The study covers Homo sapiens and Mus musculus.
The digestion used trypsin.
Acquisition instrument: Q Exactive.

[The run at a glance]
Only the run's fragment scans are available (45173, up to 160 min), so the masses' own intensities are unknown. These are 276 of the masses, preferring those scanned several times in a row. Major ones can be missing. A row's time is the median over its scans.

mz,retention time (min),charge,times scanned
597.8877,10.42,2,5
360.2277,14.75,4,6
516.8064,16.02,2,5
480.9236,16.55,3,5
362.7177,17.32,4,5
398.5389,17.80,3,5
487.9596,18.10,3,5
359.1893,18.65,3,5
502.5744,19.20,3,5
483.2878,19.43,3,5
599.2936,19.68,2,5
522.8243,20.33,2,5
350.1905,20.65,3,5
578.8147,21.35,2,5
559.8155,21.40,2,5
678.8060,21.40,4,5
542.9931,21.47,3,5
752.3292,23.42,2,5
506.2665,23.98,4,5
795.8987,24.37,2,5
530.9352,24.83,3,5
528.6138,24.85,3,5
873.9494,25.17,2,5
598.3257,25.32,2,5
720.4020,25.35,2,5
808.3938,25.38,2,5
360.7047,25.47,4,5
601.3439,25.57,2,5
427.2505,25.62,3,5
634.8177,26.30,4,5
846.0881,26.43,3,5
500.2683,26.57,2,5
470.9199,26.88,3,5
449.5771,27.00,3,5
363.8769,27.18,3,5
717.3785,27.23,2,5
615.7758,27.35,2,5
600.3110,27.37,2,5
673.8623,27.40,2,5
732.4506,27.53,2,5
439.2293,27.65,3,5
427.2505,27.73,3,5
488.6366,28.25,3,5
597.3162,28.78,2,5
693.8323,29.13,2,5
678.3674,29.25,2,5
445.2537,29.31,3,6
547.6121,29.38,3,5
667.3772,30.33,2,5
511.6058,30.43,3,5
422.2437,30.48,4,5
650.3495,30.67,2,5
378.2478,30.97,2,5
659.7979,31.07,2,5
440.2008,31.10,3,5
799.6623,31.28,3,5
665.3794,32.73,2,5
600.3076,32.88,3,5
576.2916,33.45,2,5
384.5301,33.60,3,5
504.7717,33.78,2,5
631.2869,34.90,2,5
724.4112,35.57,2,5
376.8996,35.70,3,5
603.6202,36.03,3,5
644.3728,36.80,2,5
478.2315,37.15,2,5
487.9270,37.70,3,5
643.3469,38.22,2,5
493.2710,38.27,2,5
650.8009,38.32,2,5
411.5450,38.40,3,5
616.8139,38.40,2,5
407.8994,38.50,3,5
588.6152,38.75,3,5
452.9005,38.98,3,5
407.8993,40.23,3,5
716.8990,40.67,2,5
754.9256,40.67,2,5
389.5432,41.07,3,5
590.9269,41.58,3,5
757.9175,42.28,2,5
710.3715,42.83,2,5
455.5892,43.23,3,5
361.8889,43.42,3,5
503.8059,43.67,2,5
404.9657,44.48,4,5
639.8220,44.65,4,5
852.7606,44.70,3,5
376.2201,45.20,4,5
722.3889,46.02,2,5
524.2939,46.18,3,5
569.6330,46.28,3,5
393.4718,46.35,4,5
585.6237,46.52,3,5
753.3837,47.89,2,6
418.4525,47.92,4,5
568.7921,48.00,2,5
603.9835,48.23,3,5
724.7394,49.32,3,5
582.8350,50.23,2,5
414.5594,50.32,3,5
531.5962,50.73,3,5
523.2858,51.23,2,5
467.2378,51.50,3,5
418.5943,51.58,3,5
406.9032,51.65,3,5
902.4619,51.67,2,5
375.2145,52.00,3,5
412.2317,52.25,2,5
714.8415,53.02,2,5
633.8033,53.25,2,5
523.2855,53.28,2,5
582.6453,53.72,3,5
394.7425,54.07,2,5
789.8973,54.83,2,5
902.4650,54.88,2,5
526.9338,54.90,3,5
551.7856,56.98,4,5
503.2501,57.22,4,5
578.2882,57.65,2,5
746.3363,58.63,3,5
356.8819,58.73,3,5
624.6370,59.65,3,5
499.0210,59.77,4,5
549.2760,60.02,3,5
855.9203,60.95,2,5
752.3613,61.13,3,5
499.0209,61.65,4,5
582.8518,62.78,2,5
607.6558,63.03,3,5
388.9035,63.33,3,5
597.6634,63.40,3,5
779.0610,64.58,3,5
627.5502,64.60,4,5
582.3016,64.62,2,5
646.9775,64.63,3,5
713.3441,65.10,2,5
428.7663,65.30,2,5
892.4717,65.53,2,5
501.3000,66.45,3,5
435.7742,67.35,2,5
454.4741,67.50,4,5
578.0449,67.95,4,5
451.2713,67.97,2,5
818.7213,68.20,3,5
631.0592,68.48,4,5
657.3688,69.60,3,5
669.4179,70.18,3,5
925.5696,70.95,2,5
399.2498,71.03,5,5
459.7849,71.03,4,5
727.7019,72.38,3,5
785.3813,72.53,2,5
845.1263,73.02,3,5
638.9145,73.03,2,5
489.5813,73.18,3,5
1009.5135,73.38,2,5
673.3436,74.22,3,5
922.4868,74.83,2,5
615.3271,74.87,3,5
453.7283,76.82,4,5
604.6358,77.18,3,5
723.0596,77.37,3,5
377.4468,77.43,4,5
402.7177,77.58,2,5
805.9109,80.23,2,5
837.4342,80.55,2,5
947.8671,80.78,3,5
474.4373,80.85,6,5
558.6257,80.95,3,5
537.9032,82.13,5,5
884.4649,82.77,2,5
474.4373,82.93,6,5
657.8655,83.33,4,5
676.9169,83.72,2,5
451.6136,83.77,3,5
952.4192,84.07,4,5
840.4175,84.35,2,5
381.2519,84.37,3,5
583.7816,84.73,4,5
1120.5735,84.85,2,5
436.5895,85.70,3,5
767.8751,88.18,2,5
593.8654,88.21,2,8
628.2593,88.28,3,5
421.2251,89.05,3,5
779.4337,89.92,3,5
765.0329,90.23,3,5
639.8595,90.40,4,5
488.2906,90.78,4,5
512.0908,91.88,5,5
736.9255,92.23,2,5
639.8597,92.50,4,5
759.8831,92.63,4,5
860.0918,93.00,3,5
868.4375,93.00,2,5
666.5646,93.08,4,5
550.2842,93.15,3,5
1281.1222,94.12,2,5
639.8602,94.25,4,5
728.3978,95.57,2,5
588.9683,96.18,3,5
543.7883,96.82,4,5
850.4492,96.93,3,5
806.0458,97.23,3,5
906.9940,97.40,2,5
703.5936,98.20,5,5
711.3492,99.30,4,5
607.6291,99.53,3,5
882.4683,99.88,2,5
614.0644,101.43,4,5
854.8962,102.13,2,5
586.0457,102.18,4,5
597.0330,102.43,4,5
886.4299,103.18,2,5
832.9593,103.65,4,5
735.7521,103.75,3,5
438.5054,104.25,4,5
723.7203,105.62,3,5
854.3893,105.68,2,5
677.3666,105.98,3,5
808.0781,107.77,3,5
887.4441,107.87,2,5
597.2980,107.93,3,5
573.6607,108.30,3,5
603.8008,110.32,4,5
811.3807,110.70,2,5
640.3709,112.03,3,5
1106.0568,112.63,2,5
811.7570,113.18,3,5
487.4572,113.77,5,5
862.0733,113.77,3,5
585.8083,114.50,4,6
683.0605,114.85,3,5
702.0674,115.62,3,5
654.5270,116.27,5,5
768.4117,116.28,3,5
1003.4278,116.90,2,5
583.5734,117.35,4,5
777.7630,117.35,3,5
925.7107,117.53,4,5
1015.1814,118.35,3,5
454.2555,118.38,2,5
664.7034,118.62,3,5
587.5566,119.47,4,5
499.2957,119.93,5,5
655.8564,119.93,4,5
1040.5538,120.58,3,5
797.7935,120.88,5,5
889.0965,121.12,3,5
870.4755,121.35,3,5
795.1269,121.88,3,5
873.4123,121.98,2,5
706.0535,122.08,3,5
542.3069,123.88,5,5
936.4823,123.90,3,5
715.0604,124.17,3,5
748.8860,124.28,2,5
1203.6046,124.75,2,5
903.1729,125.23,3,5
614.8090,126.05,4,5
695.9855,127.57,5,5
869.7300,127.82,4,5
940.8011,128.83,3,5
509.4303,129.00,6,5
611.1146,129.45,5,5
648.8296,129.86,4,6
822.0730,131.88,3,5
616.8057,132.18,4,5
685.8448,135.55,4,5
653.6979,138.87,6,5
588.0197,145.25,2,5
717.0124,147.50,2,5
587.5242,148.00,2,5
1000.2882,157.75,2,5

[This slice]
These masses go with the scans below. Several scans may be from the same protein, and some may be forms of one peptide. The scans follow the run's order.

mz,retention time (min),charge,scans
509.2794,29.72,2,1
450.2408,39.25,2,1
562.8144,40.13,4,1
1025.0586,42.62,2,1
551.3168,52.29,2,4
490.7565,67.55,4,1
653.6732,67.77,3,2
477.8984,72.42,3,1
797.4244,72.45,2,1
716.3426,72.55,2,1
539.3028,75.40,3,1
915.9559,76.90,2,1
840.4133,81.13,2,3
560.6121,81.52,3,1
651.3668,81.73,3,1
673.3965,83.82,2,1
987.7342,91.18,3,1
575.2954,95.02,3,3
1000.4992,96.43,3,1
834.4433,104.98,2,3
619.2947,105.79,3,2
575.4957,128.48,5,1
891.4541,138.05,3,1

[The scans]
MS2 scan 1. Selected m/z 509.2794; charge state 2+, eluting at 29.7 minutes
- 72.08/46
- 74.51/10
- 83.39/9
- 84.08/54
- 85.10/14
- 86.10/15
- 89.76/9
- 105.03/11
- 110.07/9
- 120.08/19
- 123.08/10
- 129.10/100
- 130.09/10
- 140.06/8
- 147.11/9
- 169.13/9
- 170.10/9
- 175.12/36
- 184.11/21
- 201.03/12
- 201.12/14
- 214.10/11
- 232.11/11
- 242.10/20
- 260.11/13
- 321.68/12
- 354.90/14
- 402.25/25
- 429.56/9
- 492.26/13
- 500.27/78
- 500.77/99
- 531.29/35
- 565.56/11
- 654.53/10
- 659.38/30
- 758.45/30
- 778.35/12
Shortlist:
1) QMVKEGGIR [0.99]
Protein: Mitochondrial adenyl nucleotide antiporter SLC25A24 (SLC25A24, Q6NUK1)
Fragment ions:
175.12  y1 +R
402.25  y4 +GGI
531.29  y5 +E
659.38  y6 +K
758.45  y7 +V
260.11  b2 +QM
321.68  y6-17^2+
242.10  b2-18
232.11  a2
500.27  precursor-18^2+
500.77  precursor-17^2+
72.08  Imm-V
84.08  Imm-K-17
86.10  Imm-L/I

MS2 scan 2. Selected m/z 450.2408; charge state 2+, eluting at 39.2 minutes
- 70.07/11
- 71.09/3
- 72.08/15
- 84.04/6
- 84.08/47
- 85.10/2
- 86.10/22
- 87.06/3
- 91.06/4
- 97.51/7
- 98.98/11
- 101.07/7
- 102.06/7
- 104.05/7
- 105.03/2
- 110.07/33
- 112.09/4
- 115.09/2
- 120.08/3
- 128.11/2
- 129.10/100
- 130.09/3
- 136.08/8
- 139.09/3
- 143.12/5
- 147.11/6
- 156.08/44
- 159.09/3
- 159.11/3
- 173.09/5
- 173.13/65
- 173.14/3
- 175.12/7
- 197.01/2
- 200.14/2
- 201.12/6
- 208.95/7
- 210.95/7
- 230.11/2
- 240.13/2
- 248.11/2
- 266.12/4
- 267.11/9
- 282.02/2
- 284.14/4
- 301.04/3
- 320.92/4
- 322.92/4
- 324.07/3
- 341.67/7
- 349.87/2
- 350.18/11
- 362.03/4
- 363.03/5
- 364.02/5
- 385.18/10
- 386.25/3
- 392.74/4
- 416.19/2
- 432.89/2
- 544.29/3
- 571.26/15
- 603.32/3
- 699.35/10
Shortlist:
1) SIKWTQH [0.98]
Protein: Cysteine desulfurase (NFS1, Q9Y697)
Fragment ions:
156.08  y1 +H
284.14  y2 +Q
385.18  y3 +T
571.26  y4 +W
699.35  y5 +K
350.18  y5^2+
201.12  b2 +SI
266.12  y2-18
267.11  y2-17
341.67  y5-17^2+
173.13  a2
416.19  int. WTQ
84.04  Imm-Q-17
84.08  Imm-K-17
86.10  Imm-L/I
101.07  Imm-Q
110.07  Imm-H
159.09  Imm-W

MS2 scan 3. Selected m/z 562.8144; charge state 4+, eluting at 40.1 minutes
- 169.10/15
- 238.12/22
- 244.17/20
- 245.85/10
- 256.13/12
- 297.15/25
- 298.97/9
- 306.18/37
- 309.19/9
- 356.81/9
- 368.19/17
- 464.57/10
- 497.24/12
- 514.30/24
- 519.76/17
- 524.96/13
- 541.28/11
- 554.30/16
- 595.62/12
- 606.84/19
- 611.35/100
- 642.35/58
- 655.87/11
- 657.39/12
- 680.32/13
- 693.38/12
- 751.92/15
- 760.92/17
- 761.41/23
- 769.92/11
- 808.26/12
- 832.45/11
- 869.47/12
Shortlist:
1) AKAKDQTKAQAAAPASVPAQAPK [0.90]
Protein: Large ribosomal subunit protein eL29 (RPL29, P47914)
Fragment ions:
244.17  y2 +PK
611.35  y6
306.18  y6^2+
554.30  y12^2+
514.30  b5
642.35  b6 +Q
606.84  b12^2+
769.92  b16^2+
760.92  b16-18^2+
761.41  b16-17^2+
169.10  int. AP
238.12  int. PAS-18
256.13  int. PAS
297.15  int. PAQ
368.19  int. PAQA

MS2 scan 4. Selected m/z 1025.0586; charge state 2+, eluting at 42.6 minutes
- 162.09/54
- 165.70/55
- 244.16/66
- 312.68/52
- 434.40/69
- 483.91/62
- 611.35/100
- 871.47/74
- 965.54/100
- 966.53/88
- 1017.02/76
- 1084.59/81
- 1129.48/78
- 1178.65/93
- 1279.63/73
Shortlist:
1) AKDQTKAQAAAPASVPAQAPK [0.60]
Protein: Large ribosomal subunit protein eL29 (RPL29, P47914), if the peptide is right
Fragment ions:
244.16  y2 +PK
611.35  y6
965.54  y10
1178.65  y13 +AAA
871.47  b8
1084.59  b11 +AAA

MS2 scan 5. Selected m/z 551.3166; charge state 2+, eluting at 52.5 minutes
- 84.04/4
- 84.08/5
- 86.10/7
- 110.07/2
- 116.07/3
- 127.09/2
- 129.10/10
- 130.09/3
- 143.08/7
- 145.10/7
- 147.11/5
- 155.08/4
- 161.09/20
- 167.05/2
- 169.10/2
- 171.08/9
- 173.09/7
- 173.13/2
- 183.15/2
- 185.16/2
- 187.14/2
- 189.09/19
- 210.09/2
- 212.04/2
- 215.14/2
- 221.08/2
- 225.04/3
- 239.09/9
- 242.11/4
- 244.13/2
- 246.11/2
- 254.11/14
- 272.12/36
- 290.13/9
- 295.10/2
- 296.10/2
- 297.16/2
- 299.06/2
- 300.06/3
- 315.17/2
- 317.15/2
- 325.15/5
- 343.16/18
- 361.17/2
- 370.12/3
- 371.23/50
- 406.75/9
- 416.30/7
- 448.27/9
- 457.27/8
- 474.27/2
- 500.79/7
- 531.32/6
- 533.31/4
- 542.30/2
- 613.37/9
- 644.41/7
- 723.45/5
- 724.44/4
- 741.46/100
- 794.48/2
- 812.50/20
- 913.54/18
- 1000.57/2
Shortlist:
1) TSTAPLDRLK [0.99]
Protein: Mitochondrial adenyl nucleotide antiporter SLC25A24 (SLC25A24, Q6NUK1)
Fragment ions:
147.11  y1 +K
416.30  y3 +RL
531.32  y4 +D
644.41  y5 +L
741.46  y6 +P
371.23  y6^2+
812.50  y7 +A
406.75  y7^2+
913.54  y8 +T
457.27  y8^2+
500.79  y9^2+ +S
189.09  b2 +TS
290.13  b3 +T
361.17  b4 +A
129.10  y1-18
130.09  y1-17
723.45  y6-18
794.48  y7-18
448.27  y8-18^2+
171.08  b2-18
272.12  b3-18
343.16  b4-18
161.09  a2
542.30  precursor-18^2+
145.10  int. TA-28
155.08  int. TA-18
169.10  int. AP
173.09  int. TA
84.08  Imm-K-17
86.10  Imm-L/I

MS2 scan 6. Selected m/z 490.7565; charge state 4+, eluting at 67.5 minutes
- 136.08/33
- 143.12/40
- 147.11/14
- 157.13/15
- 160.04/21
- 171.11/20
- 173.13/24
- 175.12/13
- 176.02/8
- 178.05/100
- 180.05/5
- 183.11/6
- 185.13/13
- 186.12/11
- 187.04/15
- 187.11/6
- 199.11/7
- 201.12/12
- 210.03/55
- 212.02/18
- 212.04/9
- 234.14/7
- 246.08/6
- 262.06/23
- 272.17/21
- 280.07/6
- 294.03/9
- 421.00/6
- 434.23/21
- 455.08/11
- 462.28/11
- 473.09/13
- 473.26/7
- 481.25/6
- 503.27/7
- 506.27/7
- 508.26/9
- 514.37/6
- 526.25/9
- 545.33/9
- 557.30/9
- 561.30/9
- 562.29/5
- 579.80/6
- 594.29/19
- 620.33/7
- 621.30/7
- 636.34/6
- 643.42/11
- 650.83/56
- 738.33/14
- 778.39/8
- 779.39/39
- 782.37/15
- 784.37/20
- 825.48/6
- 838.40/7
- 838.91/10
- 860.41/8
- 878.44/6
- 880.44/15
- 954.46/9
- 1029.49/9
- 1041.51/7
Shortlist:
1) LAVGKTGQYSGIYDC(cam)AKK isolated at M+1 [0.90]
Protein: Mitochondrial adenyl nucleotide antiporter SLC25A24 (SLC25A24, Q6NUK1)
Fragment ions:
147.11  y1 +K
506.27  y4 +C(cam)AK
621.30  y5 +D
784.37  y6 +Y
954.46  y8 +GI
1041.51  y9 +S
838.40  y15^2+
185.13  b2 +LA
503.27  b10^2+
880.44  y7-17
579.80  b12-17^2+
157.13  a2
136.08  Imm-Y
838.91  y15^2+ iso1

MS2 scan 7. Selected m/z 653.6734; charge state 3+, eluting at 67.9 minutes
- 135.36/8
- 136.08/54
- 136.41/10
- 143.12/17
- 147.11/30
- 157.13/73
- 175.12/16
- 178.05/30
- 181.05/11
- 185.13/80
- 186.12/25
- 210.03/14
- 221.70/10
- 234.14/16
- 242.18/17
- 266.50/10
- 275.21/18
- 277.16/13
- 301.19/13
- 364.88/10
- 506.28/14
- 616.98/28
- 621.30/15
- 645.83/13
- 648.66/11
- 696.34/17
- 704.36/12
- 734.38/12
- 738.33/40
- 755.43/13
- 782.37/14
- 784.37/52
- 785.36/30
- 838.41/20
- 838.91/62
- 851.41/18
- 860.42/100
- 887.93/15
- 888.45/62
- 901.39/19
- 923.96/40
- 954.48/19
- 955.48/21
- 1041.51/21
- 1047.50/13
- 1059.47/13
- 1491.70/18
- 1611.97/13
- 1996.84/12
Shortlist:
1) LAVGKTGQYSGIYDC(cam)AKK [0.99]
Protein: Mitochondrial adenyl nucleotide antiporter SLC25A24 (SLC25A24, Q6NUK1)
Fragment ions:
147.11  y1 +K
275.21  y2 +K
506.28  y4 +C(cam)A
621.30  y5 +D
784.37  y6 +Y
954.48  y8 +GI
1041.51  y9 +S
838.41  y15^2+
887.93  y16^2+ +V
185.13  b2 +LA
755.43  b8
157.13  a2
136.08  Imm-Y
955.48  y8 iso1

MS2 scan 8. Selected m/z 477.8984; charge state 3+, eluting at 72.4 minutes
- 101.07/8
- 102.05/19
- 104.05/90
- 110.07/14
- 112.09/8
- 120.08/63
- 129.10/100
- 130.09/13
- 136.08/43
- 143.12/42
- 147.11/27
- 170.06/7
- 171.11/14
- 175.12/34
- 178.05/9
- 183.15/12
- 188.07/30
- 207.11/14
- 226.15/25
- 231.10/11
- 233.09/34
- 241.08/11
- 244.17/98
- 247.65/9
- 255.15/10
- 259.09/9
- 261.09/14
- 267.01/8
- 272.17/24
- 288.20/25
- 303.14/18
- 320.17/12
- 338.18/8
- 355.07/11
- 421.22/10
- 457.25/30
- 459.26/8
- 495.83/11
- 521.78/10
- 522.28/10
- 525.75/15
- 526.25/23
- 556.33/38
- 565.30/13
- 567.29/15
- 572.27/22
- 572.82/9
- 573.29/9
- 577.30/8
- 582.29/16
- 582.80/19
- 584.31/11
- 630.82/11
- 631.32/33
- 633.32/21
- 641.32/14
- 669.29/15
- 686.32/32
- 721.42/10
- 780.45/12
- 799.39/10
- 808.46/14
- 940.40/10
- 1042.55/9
Shortlist:
1) MEESFSSKYVPK [0.99]
Protein: Lamina-associated polypeptide 2, isoforms beta/gamma (TMPO, P42167)
Fragment ions:
147.11  y1 +K
244.17  y2 +P
721.42  y6
808.46  y7 +S
1042.55  y9 +SF
521.78  y9^2+
261.09  b2 +ME
129.10  y1-18
130.09  y1-17
226.15  y2-18
577.30  y10-18^2+
233.09  a2
102.05  Imm-E
104.05  Imm-M
120.08  Imm-F
136.08  Imm-Y
522.28  y9^2+ iso1

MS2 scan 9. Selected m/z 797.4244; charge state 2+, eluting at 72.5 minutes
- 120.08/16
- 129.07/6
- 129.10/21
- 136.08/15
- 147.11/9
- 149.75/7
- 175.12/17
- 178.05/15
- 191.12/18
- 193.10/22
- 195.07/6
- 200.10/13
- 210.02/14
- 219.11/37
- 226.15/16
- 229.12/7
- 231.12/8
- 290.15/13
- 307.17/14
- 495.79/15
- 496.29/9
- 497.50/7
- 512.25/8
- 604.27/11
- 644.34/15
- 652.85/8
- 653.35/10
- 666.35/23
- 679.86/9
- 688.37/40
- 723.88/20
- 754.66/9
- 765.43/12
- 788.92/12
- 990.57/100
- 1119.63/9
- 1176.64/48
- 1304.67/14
Shortlist:
1) FAAQGEPKVYNTLR [0.99]
Protein: Mitochondrial thiamine pyrophosphate carrier (SLC25A19, Q9HC21)
Fragment ions:
175.12  y1 +R
666.35  y5
765.43  y6 +V
990.57  y8 +PK
495.79  y8^2+
1119.63  y9 +E
1176.64  y10 +G
1304.67  y11 +Q
652.85  y11^2+
688.37  y12^2+ +A
723.88  y13^2+ +A
219.11  b2 +FA
290.15  b3 +A
604.27  b6 +QGE
644.34  y11-17^2+
679.86  y12-17^2+
191.12  a2
788.92  precursor-17^2+
200.10  int. AQ
226.15  int. PK
120.08  Imm-F
136.08  Imm-Y

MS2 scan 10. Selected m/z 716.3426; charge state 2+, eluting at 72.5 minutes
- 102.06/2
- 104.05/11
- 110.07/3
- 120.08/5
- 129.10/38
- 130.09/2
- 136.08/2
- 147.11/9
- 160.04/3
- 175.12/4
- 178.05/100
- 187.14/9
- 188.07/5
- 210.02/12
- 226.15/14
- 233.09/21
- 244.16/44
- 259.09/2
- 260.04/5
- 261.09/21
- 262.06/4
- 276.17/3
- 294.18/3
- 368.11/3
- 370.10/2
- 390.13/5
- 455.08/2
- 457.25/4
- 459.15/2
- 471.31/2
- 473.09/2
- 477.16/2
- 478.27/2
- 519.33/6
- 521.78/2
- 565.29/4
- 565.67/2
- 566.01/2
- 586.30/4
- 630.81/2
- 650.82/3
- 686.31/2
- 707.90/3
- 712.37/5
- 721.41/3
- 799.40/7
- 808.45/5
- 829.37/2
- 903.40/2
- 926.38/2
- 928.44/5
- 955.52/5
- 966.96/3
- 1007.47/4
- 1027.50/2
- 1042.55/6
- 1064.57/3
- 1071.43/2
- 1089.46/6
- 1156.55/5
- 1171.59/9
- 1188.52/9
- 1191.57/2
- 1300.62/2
The same neutral mass as scan 8, at another charge and at about the same time. The peaks in common include that scan's b2, y1, y2, y6, y7, y9 and y9^2+.
Shortlist:
1) MEESFSSKYVPK [0.99]
Protein: Lamina-associated polypeptide 2, isoforms beta/gamma (TMPO, P42167)
Fragment ions:
147.11  y1 +K
244.16  y2 +P
721.41  y6
808.45  y7 +S
955.52  y8 +F
478.27  y8^2+
1042.55  y9 +S
521.78  y9^2+
1171.59  y10 +E
586.30  y10^2+
650.82  y11^2+ +E
261.09  b2 +ME
390.13  b3 +E
477.16  b4 +S
926.38  b8
1089.46  b9 +Y
1188.52  b10 +V
129.10  y1-18
130.09  y1-17
226.15  y2-18
459.15  b4-18
233.09  a2
102.06  Imm-E
104.05  Imm-M
120.08  Imm-F
136.08  Imm-Y

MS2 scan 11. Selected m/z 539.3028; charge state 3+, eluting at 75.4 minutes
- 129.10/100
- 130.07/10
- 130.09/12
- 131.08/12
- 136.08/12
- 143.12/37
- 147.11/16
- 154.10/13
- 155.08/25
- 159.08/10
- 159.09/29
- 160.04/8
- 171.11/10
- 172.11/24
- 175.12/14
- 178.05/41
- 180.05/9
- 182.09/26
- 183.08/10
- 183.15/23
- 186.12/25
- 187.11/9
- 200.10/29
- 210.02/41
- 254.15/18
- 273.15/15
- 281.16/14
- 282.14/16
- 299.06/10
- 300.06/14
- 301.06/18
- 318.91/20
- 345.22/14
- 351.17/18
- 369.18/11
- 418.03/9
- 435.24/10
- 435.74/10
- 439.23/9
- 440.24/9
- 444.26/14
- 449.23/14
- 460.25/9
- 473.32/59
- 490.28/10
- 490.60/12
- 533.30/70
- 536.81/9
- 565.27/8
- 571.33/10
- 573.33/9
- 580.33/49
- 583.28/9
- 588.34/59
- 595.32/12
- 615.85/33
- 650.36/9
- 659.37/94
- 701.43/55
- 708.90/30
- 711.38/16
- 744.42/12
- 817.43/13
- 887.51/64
Shortlist:
1) QAVSASGKWLDGIRK [0.99]
Protein: Cytochrome b-c1 complex subunit 7 (UQCRB, P14927)
Fragment ions:
147.11  y1 +K
473.32  y4 +GIR
588.34  y5 +D
701.43  y6 +L
887.51  y7 +W
444.26  y7^2+
536.81  y9^2+ +GK
580.33  y10^2+ +S
615.85  y11^2+ +A
659.37  y12^2+ +S
708.90  y13^2+ +V
744.42  y14^2+ +A
200.10  b2 +QA
129.10  y1-18
130.09  y1-17
435.74  y7-17^2+
650.36  y12-18^2+
182.09  b2-18
183.08  b2-17
281.16  b3-18
282.14  b3-17
369.18  b4-17
439.23  b5-18
583.28  b7-18
711.38  b8-18
449.23  b9-18^2+
172.11  a2
533.30  precursor-18^3+
131.08  int. SA-28
143.12  int. AV-28
159.08  int. SA
171.11  int. AV
186.12  int. GK
187.11  int. VS
273.15  int. SGK
159.09  Imm-W

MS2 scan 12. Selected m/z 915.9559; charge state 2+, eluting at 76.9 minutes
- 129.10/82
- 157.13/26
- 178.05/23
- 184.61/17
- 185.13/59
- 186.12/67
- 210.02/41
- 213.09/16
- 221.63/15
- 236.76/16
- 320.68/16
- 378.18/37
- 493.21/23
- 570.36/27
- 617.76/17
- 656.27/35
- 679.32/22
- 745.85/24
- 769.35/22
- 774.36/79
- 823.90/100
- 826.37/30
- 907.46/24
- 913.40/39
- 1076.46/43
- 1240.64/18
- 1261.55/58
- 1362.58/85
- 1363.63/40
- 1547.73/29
Against scan 7, this peptide measures about 128.10 Da lighter. Recurring here: that scan's b2. Shifted by that mass: scan 7's y4 to 378.18 (y3 here), y5 to 493.21 (y4 here), y6 to 656.27 (y5 here), y8 to 826.37 (y7 here), y9 to 913.40 (y8 here).
Shortlist:
1) LAVGKTGQYSGIYDC(cam)AK [0.99]
Protein: Mitochondrial adenyl nucleotide antiporter SLC25A24 (SLC25A24, Q6NUK1)
Fragment ions:
378.18  y3 +C(cam)AK
493.21  y4 +D
656.27  y5 +Y
769.35  y6 +I
826.37  y7 +G
913.40  y8 +S
1076.46  y9 +Y
1261.55  y11 +GQ
1362.58  y12 +T
745.85  y13^2+ +K
1547.73  y14 +G
774.36  y14^2+
823.90  y15^2+ +V
185.13  b2 +LA
570.36  b6
129.10  y1-18
157.13  a2
907.46  precursor-17^2+
186.12  int. GK

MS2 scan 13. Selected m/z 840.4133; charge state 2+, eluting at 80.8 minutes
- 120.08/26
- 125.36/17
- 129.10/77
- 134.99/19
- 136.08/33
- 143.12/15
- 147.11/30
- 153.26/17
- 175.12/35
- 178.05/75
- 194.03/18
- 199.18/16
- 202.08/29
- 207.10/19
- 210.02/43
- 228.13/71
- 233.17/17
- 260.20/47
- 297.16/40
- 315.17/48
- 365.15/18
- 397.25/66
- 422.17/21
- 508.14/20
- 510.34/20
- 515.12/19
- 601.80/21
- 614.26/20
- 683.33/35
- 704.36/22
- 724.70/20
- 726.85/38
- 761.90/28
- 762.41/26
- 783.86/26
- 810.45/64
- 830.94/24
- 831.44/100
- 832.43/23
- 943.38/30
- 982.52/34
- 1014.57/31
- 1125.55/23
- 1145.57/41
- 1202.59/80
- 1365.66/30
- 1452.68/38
Shortlist:
1) INSYGYGDHYIHIK [0.99]
Protein: DnaJ homolog subfamily A member 3, mitochondrial (DNAJA3, Q96EY1)
Fragment ions:
147.11  y1 +K
260.20  y2 +I
397.25  y3 +H
510.34  y4 +I
810.45  y6 +HY
982.52  y8 +GD
1145.57  y9 +Y
1202.59  y10 +G
601.80  y10^2+
1365.66  y11 +Y
683.33  y11^2+
1452.68  y12 +S
726.85  y12^2+
783.86  y13^2+ +N
228.13  b2 +IN
315.17  b3 +S
129.10  y1-18
297.16  b3-18
202.08  int. NS
365.15  int. NSY
422.17  int. NSYG
136.08  Imm-Y

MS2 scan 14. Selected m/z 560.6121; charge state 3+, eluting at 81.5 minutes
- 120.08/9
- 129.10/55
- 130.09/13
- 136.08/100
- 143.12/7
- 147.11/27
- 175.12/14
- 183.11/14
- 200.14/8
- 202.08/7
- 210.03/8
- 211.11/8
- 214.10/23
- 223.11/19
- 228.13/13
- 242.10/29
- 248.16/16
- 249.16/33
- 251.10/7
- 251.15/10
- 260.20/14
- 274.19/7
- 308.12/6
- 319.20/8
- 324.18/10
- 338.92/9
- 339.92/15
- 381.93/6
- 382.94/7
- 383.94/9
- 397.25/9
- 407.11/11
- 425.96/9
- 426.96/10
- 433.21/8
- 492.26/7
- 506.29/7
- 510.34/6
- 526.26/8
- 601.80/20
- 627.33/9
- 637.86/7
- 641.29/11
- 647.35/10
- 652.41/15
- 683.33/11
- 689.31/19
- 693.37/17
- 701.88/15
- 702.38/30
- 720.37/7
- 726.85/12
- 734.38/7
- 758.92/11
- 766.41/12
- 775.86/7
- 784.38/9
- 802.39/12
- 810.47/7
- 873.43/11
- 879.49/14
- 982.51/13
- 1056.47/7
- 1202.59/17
Same neutral mass as scan 13, in a different charge state. Shared peaks include scan 13's y3, y4, y6, y8, y10, y10^2+, y11^2+ and y12^2+.
Shortlist:
1) INSYGYGDHYIHIK [0.99]
Protein: DnaJ homolog subfamily A member 3, mitochondrial (DNAJA3, Q96EY1)
Fragment ions:
147.11  y1 +K
260.20  y2 +I
397.25  y3 +H
510.34  y4 +I
810.47  y6 +HY
982.51  y8 +GD
1202.59  y10 +GY
601.80  y10^2+
683.33  y11^2+ +Y
726.85  y12^2+ +S
228.13  b2 +IN
129.10  y1-18
130.09  y1-17
211.11  b2-17
200.14  a2
308.12  int. SYG
136.08  Imm-Y

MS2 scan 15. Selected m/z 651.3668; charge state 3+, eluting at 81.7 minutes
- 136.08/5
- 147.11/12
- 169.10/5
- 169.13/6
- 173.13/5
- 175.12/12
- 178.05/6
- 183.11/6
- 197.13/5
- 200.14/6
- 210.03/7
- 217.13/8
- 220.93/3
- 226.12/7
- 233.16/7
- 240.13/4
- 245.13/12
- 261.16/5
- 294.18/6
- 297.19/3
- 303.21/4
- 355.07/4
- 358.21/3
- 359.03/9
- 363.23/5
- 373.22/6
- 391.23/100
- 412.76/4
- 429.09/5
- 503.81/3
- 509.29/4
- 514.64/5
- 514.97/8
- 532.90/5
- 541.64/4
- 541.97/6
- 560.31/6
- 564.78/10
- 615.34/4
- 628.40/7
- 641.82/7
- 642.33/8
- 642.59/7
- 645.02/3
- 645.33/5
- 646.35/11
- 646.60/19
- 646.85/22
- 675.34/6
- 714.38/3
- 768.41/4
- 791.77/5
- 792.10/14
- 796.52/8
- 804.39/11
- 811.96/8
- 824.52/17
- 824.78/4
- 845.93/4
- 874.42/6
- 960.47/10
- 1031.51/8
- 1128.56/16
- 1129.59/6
Shortlist:
1) KRVMIPVPAGVEDGQTVR [0.90]
Protein: DnaJ homolog subfamily A member 3, mitochondrial (DNAJA3, Q96EY1)
Fragment ions:
175.12  y1 +R
560.31  y5
675.34  y6 +D
804.39  y7 +E
960.47  y9 +GV
1031.51  y10 +A
1128.56  y11 +P
564.78  y11^2+
628.40  b5
363.23  b6^2+ +P
824.52  b7 +V
412.76  b7^2+
358.21  y3-17
796.52  a7
226.12  int. PAG
294.18  int. PVP

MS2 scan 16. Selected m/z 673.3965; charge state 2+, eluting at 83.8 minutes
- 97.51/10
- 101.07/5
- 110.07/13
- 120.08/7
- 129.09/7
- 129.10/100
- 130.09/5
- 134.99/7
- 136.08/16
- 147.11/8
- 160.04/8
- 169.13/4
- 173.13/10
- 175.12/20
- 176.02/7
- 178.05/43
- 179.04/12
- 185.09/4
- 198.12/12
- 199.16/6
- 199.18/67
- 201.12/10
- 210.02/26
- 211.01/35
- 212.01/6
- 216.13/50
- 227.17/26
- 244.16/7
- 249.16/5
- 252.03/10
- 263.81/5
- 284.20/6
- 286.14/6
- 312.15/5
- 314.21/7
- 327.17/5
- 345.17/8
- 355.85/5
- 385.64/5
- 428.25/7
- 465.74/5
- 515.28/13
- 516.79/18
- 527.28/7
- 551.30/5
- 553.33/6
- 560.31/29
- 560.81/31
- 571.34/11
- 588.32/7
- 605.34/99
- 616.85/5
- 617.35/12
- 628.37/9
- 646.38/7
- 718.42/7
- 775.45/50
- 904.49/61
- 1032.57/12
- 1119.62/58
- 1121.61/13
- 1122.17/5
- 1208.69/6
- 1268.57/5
Shortlist:
1) IISKEGIPGLYR [0.99]
Protein: Mitochondrial adenyl nucleotide antiporter SLC25A24 (SLC25A24, Q6NUK1)
Fragment ions:
175.12  y1 +R
605.34  y5
718.42  y6 +I
775.45  y7 +G
904.49  y8 +E
1032.57  y9 +K
516.79  y9^2+
1119.62  y10 +S
560.31  y10^2+
616.85  y11^2+ +I
227.17  b2 +II
314.21  b3 +S
571.34  b5 +KE
628.37  b6 +G
588.32  y5-17
551.30  y10-18^2+
553.33  b5-18
199.18  a2
173.13  int. IS-28
198.12  int. SK-18
201.12  int. IS
216.13  int. SK
327.17  int. SKE-18
345.17  int. SKE
428.25  int. KEGI
136.08  Imm-Y
560.81  y10^2+ iso1

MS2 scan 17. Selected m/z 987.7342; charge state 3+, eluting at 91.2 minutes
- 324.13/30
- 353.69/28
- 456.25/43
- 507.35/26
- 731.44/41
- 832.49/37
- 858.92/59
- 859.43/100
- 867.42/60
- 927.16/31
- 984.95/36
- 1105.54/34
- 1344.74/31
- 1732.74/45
Shortlist: no confident match

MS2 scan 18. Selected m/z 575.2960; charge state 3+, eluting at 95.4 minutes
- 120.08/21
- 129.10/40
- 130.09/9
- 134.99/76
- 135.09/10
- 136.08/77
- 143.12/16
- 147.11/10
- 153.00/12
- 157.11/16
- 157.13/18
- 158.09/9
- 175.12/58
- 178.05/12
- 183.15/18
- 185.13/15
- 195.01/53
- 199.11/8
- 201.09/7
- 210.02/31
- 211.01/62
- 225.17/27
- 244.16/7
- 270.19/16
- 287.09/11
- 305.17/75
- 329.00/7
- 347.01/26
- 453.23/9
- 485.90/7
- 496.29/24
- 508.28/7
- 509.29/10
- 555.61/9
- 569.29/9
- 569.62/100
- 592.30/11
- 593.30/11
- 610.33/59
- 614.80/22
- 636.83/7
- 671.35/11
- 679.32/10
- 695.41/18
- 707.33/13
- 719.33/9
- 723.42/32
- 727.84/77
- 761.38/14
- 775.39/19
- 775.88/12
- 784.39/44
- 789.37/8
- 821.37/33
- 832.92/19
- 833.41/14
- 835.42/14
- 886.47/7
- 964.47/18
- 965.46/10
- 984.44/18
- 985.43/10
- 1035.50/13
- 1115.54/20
Shortlist:
1) RLPENLYNDRMFR [0.99]
Protein: Cytochrome b-c1 complex subunit 7 (UQCRB, P14927)
Fragment ions:
175.12  y1 +R
453.23  y3 +MF
305.17  y4^2+ +R
614.80  y9^2+
679.32  y10^2+ +E
727.84  y11^2+ +P
784.39  y12^2+ +L
270.19  b2 +RL
496.29  b4 +PE
610.33  b5 +N
723.42  b6 +L
886.47  b7 +Y
1115.54  b9 +ND
775.39  b12^2+ +RMF
157.11  y1-18
158.09  y1-17
592.30  y4-17
707.33  y5-17
821.37  y6-17
984.44  y7-17
719.33  y11-17^2+
775.88  y12-17^2+
593.30  b5-17
569.29  precursor-18^3+
569.62  precursor-17^3+
120.08  Imm-F
136.08  Imm-Y

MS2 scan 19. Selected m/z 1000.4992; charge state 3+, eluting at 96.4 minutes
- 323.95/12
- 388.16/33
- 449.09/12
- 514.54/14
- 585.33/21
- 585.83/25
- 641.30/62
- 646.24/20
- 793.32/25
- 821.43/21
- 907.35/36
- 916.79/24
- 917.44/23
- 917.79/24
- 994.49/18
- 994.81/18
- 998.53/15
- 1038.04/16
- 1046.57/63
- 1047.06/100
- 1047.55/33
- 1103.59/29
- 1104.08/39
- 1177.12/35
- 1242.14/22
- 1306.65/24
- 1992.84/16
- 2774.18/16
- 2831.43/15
Shortlist: unknown

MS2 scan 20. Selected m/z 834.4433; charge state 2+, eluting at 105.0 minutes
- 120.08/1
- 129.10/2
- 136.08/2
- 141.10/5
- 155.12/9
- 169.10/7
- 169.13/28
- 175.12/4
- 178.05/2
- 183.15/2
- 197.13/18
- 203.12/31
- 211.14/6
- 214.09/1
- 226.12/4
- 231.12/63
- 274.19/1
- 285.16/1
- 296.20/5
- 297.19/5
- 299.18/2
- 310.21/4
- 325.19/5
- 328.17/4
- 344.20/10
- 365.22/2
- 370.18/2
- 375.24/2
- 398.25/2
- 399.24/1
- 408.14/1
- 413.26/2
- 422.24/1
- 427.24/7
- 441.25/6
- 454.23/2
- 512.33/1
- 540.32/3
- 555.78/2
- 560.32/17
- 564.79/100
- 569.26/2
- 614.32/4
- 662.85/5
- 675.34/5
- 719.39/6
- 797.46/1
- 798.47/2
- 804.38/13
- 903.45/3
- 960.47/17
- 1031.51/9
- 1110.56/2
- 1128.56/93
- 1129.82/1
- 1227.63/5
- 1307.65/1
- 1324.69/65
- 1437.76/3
Compared with scan 15, the neutral mass is about 284.21 Da lighter. Recurring here: that scan's y1, y5, y6, y7, y9, y10, y11 and y11^2+. Shifted by that mass: scan 15's b7 to 540.32 (b5 here).
Shortlist:
1) VMIPVPAGVEDGQTVR [0.99]
Protein: DnaJ homolog subfamily A member 3, mitochondrial (DNAJA3, Q96EY1)
Fragment ions:
175.12  y1 +R
274.19  y2 +V
375.24  y3 +T
560.32  y5 +GQ
675.34  y6 +D
804.38  y7 +E
903.45  y8 +V
960.47  y9 +G
1031.51  y10 +A
1128.56  y11 +P
564.79  y11^2+
1227.63  y12 +V
614.32  y12^2+
1324.69  y13 +P
662.85  y13^2+
1437.76  y14 +I
719.39  y14^2+
231.12  b2 +VM
344.20  b3 +I
441.25  b4 +P
540.32  b5 +V
1110.56  y11-18
555.78  y11-18^2+
1307.65  y13-17
203.12  a2
413.26  a4
512.33  a5
141.10  int. PA-28
169.10  int. PA
169.13  int. PV-28
183.15  int. IP-28
197.13  int. PV
211.14  int. IP
226.12  int. PAG
310.21  int. IPV
325.19  int. VPAG
365.22  int. PVPA
422.24  int. PVPAG
454.23  int. PAGVE
569.26  int. PAGVED

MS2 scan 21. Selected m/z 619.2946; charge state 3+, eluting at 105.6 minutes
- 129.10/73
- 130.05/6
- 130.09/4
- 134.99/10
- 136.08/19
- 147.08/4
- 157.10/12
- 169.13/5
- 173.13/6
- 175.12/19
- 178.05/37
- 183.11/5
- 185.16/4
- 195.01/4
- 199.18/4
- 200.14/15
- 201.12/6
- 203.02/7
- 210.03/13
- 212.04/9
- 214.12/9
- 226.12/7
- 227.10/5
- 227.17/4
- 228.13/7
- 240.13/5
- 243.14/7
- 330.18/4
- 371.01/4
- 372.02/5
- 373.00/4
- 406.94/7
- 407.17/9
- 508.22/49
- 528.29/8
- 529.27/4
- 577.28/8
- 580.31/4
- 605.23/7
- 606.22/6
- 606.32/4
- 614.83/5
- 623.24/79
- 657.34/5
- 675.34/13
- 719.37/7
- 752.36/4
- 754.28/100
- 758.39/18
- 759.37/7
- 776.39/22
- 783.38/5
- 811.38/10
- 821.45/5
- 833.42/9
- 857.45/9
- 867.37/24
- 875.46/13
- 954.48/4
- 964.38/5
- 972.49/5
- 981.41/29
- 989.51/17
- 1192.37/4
Shortlist:
1) GVNKEFTVNIMDTCER [0.99]
Protein: DnaJ homolog subfamily A member 3, mitochondrial (DNAJA3, Q96EY1)
Fragment ions:
175.12  y1 +R
407.17  y3 +CE
508.22  y4 +T
623.24  y5 +D
754.28  y6 +M
867.37  y7 +I
981.41  y8 +N
157.10  b2 +GV
675.34  b6
776.39  b7 +T
875.46  b8 +V
989.51  b9 +N
605.23  y5-18
606.22  y5-17
964.38  y8-17
657.34  b6-18
758.39  b7-18
857.45  b8-18
129.10  a2
243.14  a3
173.13  int. TV-28
183.11  int. TV-18
200.14  int. NI-28
201.12  int. TV
214.12  int. VN
228.13  int. NI

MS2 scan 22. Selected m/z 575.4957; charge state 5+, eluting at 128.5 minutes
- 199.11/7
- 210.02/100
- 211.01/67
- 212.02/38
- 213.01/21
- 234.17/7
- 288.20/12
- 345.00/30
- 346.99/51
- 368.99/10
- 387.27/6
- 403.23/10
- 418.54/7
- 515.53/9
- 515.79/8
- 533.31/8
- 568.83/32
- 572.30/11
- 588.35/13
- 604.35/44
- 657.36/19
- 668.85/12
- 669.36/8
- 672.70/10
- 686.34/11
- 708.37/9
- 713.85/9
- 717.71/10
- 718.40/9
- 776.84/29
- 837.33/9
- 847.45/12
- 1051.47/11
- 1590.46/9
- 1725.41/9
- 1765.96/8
Shortlist: no peptide assigned

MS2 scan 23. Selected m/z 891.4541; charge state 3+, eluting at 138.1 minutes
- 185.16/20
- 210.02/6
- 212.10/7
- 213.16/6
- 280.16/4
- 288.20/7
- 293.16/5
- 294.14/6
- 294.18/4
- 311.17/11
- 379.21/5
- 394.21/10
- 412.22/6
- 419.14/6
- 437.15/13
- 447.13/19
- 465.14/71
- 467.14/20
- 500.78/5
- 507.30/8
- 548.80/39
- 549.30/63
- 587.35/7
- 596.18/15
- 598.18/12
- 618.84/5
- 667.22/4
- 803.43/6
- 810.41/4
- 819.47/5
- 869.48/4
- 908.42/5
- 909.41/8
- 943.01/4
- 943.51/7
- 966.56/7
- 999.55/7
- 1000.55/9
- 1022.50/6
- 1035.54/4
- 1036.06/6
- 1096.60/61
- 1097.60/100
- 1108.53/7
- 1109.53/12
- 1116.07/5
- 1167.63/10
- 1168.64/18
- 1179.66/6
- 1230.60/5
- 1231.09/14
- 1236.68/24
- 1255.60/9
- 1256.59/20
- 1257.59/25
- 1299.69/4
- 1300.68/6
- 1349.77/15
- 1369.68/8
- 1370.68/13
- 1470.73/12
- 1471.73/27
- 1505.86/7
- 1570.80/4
Shortlist:
1) IVDDC(cam)GGAFTMGVIGGGVFQAIKGFR [0.90]
Protein: Mitochondrial import inner membrane translocase subunit Tim17-B (TIMM17B, O60830)
Fragment ions:
379.21  y3 +GFR
507.30  y4 +K
966.56  y8
1179.66  y11 +GGV
1236.68  y12 +G
618.84  y12^2+
1349.77  y13 +I
1505.86  y15 +GV
869.48  y17^2+ +TM
943.01  y18^2+ +F
1035.54  y21^2+ +GGA
1230.60  y24^2+ +DDC(cam)
213.16  b2 +IV
185.16  a2
943.51  y18^2+ iso1
1231.09  y24^2+ iso1
Further peaks fit a co-eluting peptide: C(cam)SSFMAPPVTDLGELR (2+, m/z 890.42): y2 288.20, y5 587.35, y7 803.43, y10 1096.60, y11 1167.63

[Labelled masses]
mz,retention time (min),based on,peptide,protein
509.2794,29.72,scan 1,QMVKEGGIR,SLC25A24
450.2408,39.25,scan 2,SIKWTQH,NFS1
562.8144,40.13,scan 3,AKAKDQTKAQAAAPASVPAQAPK,RPL29
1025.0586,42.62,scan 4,AKDQTKAQAAAPASVPAQAPK (uncertain),"RPL29, if the peptide is right"
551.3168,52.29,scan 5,TSTAPLDRLK,SLC25A24
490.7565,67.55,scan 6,LAVGKTGQYSGIYDC(cam)AKK isolated at M+1,SLC25A24
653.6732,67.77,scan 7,LAVGKTGQYSGIYDC(cam)AKK,SLC25A24
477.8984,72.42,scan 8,MEESFSSKYVPK,TMPO
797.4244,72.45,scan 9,FAAQGEPKVYNTLR,SLC25A19
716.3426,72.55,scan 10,MEESFSSKYVPK,TMPO
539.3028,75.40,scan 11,QAVSASGKWLDGIRK,UQCRB
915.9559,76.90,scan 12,LAVGKTGQYSGIYDC(cam)AK,SLC25A24
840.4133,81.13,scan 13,INSYGYGDHYIHIK,DNAJA3
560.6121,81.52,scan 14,INSYGYGDHYIHIK,DNAJA3
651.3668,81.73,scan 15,KRVMIPVPAGVEDGQTVR,DNAJA3
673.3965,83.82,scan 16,IISKEGIPGLYR,SLC25A24
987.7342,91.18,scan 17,unknown,-
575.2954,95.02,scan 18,RLPENLYNDRMFR,UQCRB
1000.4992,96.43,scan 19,unknown,-
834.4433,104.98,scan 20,VMIPVPAGVEDGQTVR,DNAJA3
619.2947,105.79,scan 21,GVNKEFTVNIMDTCER,DNAJA3
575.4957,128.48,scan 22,unknown,-
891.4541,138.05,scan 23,IVDDC(cam)GGAFTMGVIGGGVFQAIKGFR,TIMM17B

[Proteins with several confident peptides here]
- Scans 1, 5, 6, 7, 12 and 16: 5 peptides of Mitochondrial adenyl nucleotide antiporter SLC25A24 (SLC25A24, Q6NUK1). These scans cover residues 210-219, 240-248, 316-333 and 434-445 of its 477 residues.
- Scans 11 and 18: 2 peptides of Cytochrome b-c1 complex subunit 7 (UQCRB, P14927). These scans cover residues 5-19 and 50-62 of its 111 residues.
- Scans 13, 14, 15, 20 and 21: 4 peptides of DnaJ homolog subfamily A member 3, mitochondrial (DNAJA3, Q96EY1). These scans cover residues 223-238, 302-319 and 396-409 of its 480 residues.